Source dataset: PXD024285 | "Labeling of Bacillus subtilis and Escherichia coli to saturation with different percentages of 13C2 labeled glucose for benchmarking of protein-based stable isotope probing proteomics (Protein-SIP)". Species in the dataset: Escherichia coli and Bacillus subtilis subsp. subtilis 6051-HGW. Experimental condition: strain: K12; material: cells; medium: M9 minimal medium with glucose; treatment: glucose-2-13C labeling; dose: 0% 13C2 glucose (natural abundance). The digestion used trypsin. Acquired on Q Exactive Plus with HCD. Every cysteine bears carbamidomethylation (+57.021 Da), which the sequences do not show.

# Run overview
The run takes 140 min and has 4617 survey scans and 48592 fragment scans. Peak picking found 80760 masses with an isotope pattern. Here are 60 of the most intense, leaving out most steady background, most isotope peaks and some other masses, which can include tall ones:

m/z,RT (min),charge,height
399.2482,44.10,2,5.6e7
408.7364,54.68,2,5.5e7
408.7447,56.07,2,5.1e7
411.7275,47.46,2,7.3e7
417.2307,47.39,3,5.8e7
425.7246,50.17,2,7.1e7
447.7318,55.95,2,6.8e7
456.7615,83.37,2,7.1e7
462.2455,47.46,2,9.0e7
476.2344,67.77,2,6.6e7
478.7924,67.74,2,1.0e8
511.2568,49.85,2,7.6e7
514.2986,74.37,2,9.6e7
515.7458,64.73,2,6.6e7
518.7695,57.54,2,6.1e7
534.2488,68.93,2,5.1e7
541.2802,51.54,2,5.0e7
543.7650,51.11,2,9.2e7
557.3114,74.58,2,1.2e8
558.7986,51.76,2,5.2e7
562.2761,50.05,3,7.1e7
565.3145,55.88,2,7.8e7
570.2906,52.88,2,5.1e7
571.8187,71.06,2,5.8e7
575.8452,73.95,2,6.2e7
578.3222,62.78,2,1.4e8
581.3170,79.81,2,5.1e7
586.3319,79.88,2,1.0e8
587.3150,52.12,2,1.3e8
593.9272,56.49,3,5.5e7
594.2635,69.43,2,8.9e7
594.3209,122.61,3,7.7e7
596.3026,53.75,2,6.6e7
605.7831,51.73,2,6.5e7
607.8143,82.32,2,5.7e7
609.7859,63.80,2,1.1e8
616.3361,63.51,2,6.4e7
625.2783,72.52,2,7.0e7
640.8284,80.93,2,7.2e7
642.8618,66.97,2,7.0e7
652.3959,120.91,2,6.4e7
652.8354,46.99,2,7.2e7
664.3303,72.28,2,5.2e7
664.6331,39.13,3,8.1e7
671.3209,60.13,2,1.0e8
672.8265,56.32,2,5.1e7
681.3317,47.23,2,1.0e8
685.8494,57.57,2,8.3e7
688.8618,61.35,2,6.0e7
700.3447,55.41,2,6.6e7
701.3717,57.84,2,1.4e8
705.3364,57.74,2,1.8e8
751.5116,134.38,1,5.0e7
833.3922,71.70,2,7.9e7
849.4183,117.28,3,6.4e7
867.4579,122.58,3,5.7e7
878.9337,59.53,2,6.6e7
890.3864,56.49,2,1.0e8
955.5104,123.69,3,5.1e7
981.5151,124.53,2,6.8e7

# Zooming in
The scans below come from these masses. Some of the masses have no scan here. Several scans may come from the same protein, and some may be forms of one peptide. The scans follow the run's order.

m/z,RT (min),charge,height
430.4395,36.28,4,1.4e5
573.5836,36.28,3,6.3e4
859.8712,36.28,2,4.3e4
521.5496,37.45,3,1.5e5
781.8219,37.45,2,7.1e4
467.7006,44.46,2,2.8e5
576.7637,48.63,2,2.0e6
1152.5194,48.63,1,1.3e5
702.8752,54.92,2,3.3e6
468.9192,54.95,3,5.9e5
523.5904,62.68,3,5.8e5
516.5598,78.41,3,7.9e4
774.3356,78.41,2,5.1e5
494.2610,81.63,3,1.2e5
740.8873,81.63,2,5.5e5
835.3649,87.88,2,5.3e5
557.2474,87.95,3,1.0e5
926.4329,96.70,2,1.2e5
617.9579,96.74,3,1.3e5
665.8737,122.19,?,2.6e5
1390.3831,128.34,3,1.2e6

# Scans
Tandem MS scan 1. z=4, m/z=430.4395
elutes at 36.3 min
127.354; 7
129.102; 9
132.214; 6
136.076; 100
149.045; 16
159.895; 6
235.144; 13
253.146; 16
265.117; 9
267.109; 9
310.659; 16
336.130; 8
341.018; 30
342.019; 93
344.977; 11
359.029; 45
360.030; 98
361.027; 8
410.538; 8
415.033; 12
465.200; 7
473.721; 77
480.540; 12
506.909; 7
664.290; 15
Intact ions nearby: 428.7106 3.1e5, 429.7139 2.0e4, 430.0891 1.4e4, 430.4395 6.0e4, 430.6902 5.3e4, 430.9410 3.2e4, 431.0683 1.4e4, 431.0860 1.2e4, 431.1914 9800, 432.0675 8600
Ion assignments: 253.146 y4^2, 310.659 y5^2 +D, 473.721 y8^2 +PND, 664.290 y11^2 +DEH, 465.200 y8-17^2, 235.144 a2, 136.076 imm Y
Peptide: VYEDEHPNDDSSRR (prob. 0.90)
From: LPS-assembly protein LptD (lptD, Q8XA13)

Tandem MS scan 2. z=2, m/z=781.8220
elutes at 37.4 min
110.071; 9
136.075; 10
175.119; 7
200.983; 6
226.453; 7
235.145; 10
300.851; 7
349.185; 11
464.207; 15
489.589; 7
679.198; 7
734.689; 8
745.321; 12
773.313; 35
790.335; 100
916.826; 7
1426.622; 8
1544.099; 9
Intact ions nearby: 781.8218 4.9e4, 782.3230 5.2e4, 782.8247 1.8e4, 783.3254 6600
Ion assignments: 175.119 y1 +R, 349.185 y3 +SS, 464.207 y4 +D, 790.335 y7 +PND, 773.313 b6, 235.145 a2, 745.321 a6, 110.071 imm H, 136.075 imm Y
Peptide: VYEDEHPNDDSSR (prob. 0.90)
From: LPS-assembly protein LptD (lptD, Q8XA13)

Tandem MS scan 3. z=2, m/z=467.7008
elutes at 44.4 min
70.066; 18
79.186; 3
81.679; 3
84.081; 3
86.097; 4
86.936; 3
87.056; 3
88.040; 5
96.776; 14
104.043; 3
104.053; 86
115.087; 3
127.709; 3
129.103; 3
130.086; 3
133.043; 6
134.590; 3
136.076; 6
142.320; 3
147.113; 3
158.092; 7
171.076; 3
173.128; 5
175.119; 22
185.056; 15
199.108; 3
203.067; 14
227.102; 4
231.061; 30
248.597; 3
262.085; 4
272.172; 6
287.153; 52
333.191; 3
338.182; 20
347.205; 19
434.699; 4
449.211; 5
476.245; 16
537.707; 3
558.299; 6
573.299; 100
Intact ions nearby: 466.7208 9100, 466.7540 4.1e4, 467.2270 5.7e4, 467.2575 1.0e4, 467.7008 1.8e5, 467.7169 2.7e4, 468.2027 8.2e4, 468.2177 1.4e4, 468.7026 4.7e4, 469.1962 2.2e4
Ion assignments: 175.119 y1 +R, 347.205 y3 +AT, 476.245 y4 +E, 573.299 y5 +P, 287.153 y5^2, 231.061 b2 +DD, 158.092 y1-17, 88.040 a1, 203.067 a2, 199.108 int(PE-28), 227.102 int(PE), 70.066 imm P, 104.053 imm M
Peptide: DDMPEATR (prob. 0.99)
From: LPS-assembly protein LptD (lptD, Q8XA13)

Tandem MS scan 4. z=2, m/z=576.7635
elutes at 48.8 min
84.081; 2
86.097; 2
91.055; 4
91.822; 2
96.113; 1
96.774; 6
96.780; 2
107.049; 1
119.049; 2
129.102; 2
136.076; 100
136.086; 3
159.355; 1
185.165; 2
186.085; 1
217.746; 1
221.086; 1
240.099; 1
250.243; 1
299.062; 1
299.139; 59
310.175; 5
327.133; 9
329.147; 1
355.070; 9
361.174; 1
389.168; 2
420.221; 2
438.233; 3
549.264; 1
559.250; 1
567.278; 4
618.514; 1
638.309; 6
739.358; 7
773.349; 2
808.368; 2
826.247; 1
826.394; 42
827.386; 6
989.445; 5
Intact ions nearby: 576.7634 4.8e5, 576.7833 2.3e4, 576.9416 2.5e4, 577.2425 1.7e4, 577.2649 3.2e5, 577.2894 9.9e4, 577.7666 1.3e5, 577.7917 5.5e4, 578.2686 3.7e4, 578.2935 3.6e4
Ion assignments: 310.175 y2 +YK, 438.233 y3 +Q, 567.278 y4 +E, 638.309 y5 +A, 739.358 y6 +T, 826.394 y7 +S, 989.445 y8 +Y, 327.133 b2 +YY, 129.102 y1-18, 420.221 y3-18, 549.264 y4-18, 361.174 y6-18^2, 808.368 y7-18, 299.139 a2, 329.147 int(AEQ), 84.081 imm K-17, 136.076 imm Y
Peptide: YYSTAEQYK (prob. 0.99)
From: LPS-assembly protein LptD (lptD, Q8XA13)

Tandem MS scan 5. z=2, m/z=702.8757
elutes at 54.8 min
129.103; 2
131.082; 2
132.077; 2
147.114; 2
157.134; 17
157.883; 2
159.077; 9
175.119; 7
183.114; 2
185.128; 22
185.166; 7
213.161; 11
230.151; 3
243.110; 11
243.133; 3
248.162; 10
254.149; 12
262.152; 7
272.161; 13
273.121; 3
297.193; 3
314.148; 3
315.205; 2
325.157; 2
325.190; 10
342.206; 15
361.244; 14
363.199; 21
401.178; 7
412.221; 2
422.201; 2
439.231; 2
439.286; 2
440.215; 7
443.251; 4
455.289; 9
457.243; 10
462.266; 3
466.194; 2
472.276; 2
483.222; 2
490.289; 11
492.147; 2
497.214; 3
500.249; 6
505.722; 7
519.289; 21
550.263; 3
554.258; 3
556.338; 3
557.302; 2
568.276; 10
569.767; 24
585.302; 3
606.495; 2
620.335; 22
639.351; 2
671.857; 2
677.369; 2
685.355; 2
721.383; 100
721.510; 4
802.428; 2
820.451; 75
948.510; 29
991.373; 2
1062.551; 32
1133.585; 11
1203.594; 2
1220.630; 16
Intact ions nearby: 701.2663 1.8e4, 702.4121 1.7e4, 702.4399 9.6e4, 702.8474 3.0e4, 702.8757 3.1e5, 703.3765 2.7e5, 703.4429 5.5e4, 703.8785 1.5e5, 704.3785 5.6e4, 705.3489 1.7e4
Ion assignments: 175.119 y1 +R, 262.152 y2 +S, 363.199 y3 +T, 462.266 y4 +V, 519.289 y5 +G, 620.335 y6 +T, 721.383 y7 +T, 820.451 y8 +V, 948.510 y9 +Q, 1062.551 y10 +N, 1133.585 y11 +A, 1220.630 y12 +S, 185.128 b2 +IA, 272.161 b3 +S, 457.243 b5 +AN, 585.302 b6 +Q, 1203.594 y12-17, 254.149 b3-18, 325.190 b4-18, 439.231 b5-18, 440.215 b5-17, 568.276 b6-17, 157.134 a2, 557.302 a6, 131.082 int(AS-28), 159.077 int(AS), 243.110 int(NQ), 273.121 int(SAN), 314.148 int(ANQ), 401.178 int(SANQ)
Peptide: IASANQVTTGVTSR (prob. 0.99)
From: LPS-assembly protein LptD (lptD, Q8XA13)

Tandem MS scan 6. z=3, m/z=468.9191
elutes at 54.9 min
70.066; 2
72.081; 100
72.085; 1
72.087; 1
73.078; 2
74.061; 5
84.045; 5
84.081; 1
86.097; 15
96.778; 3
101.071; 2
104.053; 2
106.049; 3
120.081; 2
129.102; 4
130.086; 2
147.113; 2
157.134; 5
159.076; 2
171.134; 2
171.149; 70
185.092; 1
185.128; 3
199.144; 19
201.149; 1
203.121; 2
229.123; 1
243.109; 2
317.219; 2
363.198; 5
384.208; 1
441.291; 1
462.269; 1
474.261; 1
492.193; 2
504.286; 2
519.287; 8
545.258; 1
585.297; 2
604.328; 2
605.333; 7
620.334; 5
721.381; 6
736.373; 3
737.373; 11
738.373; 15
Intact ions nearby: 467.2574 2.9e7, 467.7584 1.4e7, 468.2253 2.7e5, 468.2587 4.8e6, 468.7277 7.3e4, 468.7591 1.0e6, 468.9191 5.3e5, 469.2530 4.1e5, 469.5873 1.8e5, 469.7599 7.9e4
Same neutral mass as scan 5, at another charge and at about the same time. Recurring here: scan 5's b2, b6, y3, y4, y5, y6 and y7.
Ion assignments: 363.198 y3 +TSR, 462.269 y4 +V, 519.287 y5 +G, 620.334 y6 +T, 721.381 y7 +T, 185.128 b2 +IA, 585.297 b6, 157.134 a2, 159.076 int(AS), 243.109 int(NQ), 72.081 imm V, 74.061 imm T, 84.045 imm Q-17, 86.097 imm L/I, 101.071 imm Q
Peptide: IASANQVTTGVTSR (prob. 0.99)
From: LPS-assembly protein LptD (lptD, Q8XA13)

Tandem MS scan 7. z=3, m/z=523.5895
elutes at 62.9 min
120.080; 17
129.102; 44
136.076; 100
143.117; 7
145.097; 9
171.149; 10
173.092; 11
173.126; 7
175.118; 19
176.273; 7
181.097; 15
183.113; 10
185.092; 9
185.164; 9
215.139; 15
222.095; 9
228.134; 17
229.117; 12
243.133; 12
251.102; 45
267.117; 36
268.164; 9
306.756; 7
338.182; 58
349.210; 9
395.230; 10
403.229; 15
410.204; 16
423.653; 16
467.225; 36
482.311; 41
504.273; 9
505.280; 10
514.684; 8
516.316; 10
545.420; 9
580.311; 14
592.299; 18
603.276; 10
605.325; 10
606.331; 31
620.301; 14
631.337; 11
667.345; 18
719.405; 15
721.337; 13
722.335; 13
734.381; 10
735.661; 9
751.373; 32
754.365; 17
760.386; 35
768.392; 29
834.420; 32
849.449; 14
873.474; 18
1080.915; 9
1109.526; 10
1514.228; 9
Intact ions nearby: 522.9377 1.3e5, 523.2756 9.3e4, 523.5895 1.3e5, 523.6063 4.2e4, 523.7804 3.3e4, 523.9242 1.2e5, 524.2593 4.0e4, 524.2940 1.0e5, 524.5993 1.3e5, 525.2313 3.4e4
Ion assignments: 175.118 y1 +R, 338.182 y2 +Y, 467.225 y3 +E, 580.311 y4 +I, 667.345 y5 +S, 754.365 y6 +S, 229.117 b2 +LD, 1109.526 y10-18, 136.076 imm Y
Peptide: LDNVATSNSSIEYR (prob. 0.99)
From: LPS-assembly protein LptD (lptD, Q8XA13)

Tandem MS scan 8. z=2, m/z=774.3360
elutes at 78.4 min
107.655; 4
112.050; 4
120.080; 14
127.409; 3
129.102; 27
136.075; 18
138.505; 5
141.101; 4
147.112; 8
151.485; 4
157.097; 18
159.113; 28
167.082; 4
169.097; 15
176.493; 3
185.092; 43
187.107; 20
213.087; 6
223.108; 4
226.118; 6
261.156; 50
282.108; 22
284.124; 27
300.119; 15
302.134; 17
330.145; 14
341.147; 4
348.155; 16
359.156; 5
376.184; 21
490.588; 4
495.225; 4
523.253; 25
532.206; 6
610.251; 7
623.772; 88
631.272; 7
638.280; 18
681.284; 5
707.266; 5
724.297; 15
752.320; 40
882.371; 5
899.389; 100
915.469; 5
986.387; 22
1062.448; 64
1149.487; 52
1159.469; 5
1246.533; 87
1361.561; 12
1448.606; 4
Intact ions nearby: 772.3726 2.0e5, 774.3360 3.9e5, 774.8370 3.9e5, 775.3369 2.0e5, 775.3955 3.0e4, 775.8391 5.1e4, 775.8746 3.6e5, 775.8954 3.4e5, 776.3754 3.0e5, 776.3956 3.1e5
Ion assignments: 147.112 y1 +K, 261.156 y2 +N, 376.184 y3 +D, 523.253 y4 +F, 638.280 y5 +D, 752.320 y6 +N, 899.389 y7 +F, 1062.448 y8 +Y, 1149.487 y9 +S, 1246.533 y10 +P, 623.772 y10^2, 1361.561 y11 +D, 681.284 y11^2, 1448.606 y12 +S, 187.107 b2 +VS, 302.134 b3 +D, 129.102 y1-18, 359.156 y3-17, 882.371 y7-17, 169.097 b2-18, 284.124 b3-18, 631.272 b6-18, 159.113 a2, 157.097 int(PS-28), 167.082 int(PS-18), 185.092 int(PS), 213.087 int(DP), 282.108 int(SDP-18), 300.119 int(SDP), 330.145 int(PSY-18), 348.155 int(PSY), 495.225 int(PSYF), 724.297 int(PSYFND), 120.080 imm F, 136.075 imm Y
Peptide: VSDPSYFNDFDNK (prob. 0.99)
From: LPS-assembly protein LptD (lptD, Q8XA13)

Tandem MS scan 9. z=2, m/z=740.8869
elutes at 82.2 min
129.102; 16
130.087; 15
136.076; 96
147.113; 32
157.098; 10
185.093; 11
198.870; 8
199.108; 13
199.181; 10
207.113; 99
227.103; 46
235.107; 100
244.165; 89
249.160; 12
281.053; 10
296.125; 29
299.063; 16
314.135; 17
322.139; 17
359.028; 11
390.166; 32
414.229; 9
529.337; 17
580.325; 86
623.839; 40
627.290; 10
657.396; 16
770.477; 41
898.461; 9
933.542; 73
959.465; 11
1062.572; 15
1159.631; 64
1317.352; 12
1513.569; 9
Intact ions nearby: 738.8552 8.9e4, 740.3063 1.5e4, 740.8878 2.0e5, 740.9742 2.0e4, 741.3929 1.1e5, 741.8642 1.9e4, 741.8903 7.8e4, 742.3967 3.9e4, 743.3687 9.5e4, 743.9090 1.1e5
Ion assignments: 147.113 y1 +K, 244.165 y2 +P, 529.337 y5 +ATL, 657.396 y6 +Q, 770.477 y7 +I, 933.542 y8 +Y, 1062.572 y9 +E, 1159.631 y10 +P, 580.325 y10^2, 623.839 y11^2 +S, 235.107 b2 +YA, 322.139 b3 +S, 129.102 y1-18, 130.087 y1-17, 207.113 a2, 157.098 int(SP-28), 185.093 int(SP), 199.108 int(PE-28), 227.103 int(PE), 296.125 int(SPE-18), 314.135 int(SPE), 390.166 int(PEY), 136.076 imm Y
Peptide: YASPEYIQATLPK (prob. 0.99)
From: LPS-assembly protein LptD (lptD, Q8XA13)

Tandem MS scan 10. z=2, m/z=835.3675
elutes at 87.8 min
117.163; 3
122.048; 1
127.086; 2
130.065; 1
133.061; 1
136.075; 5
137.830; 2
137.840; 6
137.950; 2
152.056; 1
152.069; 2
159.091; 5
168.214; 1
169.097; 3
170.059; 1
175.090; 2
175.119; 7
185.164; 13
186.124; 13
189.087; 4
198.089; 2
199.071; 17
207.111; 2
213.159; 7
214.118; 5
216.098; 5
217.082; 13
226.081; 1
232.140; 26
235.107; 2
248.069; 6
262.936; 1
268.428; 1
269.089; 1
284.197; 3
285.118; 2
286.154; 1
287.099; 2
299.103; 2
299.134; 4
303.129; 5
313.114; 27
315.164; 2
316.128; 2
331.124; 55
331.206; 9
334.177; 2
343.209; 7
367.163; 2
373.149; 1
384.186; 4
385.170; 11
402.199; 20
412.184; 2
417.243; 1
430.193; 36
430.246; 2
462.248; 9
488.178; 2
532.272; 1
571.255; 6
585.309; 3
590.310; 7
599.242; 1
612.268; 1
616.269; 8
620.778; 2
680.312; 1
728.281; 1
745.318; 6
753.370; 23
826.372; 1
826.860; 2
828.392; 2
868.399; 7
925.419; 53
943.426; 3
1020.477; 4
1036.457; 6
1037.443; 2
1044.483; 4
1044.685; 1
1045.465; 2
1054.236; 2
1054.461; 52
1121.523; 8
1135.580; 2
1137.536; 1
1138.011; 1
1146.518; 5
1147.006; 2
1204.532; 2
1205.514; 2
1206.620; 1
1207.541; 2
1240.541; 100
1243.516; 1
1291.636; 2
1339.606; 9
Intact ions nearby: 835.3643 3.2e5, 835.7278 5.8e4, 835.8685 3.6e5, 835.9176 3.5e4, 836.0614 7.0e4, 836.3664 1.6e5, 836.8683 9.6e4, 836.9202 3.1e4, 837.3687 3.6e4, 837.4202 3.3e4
Ion assignments: 175.119 y1 +R, 232.140 y2 +G, 331.206 y3 +V, 462.248 y4 +M, 590.310 y5 +Q, 753.370 y6 +Y, 868.399 y7 +D, 925.419 y8 +G, 1054.461 y9 +E, 1240.541 y10 +W, 620.778 y10^2, 1339.606 y11 +V, 217.082 b2 +DT, 331.124 b3 +N, 430.193 b4 +V, 616.269 b5 +W, 745.318 b6 +E, 1036.457 y9-18, 1037.443 y9-17, 199.071 b2-18, 313.114 b3-18, 412.184 b4-18, 599.242 b5-17, 728.281 b6-17, 189.087 a2, 303.129 a3, 402.199 a4, 826.860 prec-17^2, 186.124 int(NV-28), 198.089 int(TN-18), 214.118 int(NV), 216.098 int(TN), 286.154 int(VW), 315.164 int(TNV), 316.128 int(WE), 373.149 int(WEG), 488.178 int(WEGD), 136.075 imm Y, 159.091 imm W
Peptide: DTNVWEGDYQMVGR (prob. 0.99)
From: LPS-assembly protein LptD (lptD, Q8XA13)

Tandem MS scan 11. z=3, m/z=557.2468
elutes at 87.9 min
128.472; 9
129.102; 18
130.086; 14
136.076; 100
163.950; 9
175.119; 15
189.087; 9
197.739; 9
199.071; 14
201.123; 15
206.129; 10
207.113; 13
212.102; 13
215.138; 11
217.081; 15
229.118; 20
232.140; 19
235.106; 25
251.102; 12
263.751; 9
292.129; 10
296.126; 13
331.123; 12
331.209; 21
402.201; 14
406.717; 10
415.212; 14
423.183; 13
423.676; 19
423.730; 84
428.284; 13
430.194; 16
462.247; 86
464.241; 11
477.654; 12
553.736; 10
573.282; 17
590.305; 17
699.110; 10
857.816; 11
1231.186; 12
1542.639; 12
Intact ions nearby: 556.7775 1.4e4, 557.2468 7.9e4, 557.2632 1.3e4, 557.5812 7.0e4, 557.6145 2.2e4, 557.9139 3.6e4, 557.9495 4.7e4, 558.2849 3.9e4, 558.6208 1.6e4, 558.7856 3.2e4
Same neutral mass as scan 10, at another charge and at about the same time. The peaks in common include scan 10's b2, b3, b4, y1, y2, y3, y4 and y5.
Ion assignments: 175.119 y1 +R, 232.140 y2 +G, 331.209 y3 +V, 462.247 y4 +M, 590.305 y5 +Q, 217.081 b2 +DT, 331.123 b3 +N, 430.194 b4 +V, 573.282 y5-17, 199.071 b2-18, 189.087 a2, 292.129 int(YQ), 136.076 imm Y
Peptide: DTNVWEGDYQMVGR (prob. 0.99)
From: LPS-assembly protein LptD (lptD, Q8XA13)

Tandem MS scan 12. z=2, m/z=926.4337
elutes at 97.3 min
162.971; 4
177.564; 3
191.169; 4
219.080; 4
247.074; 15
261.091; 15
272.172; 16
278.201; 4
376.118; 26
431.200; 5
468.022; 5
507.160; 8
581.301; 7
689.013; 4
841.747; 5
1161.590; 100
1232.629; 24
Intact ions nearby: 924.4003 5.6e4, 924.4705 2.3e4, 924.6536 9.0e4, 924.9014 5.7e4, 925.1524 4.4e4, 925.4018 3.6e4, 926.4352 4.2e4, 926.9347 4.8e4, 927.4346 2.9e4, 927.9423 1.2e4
Ion assignments: 272.172 y2 +PR, 1161.590 y10, 581.301 y10^2, 1232.629 y11 +A, 247.074 b2 +DM, 376.118 b3 +E, 507.160 b4 +M, 219.080 a2, 261.091 int(ME)
Peptide: DMEMLAPGYTQTLEPR (prob. 0.90)
From: LPS-assembly protein LptD (lptD, Q8XA13)

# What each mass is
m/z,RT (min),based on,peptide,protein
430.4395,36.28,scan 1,VYEDEHPNDDSSRR,lptD
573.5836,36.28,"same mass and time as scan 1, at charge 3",VYEDEHPNDDSSRR,lptD
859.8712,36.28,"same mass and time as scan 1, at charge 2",VYEDEHPNDDSSRR,lptD
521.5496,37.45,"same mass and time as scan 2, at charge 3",VYEDEHPNDDSSR,lptD
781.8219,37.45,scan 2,VYEDEHPNDDSSR,lptD
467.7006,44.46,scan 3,DDMPEATR,lptD
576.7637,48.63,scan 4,YYSTAEQYK,lptD
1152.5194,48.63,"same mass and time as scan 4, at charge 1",YYSTAEQYK,lptD
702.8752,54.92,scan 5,IASANQVTTGVTSR,lptD
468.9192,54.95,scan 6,IASANQVTTGVTSR,lptD
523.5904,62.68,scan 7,LDNVATSNSSIEYR,lptD
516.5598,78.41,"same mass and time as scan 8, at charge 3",VSDPSYFNDFDNK,lptD
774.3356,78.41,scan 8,VSDPSYFNDFDNK,lptD
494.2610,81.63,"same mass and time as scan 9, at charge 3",YASPEYIQATLPK,lptD
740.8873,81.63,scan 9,YASPEYIQATLPK,lptD
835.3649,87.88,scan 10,DTNVWEGDYQMVGR,lptD
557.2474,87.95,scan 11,DTNVWEGDYQMVGR,lptD
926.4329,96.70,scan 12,DMEMLAPGYTQTLEPR,lptD
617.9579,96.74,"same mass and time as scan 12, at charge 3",DMEMLAPGYTQTLEPR,lptD
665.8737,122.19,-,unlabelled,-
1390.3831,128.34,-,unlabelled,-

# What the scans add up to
- Scans 1, 2, 3, 4, 5, 6, 7, 8, 9, 10, 11 and 12: 10 peptides of LPS-assembly protein LptD (lptD, Q8XA13). These scans cover residues 132-145, 297-310, 334-346, 422-429, 496-511, 552-565, 632-645 and 658-679 of its 784 residues.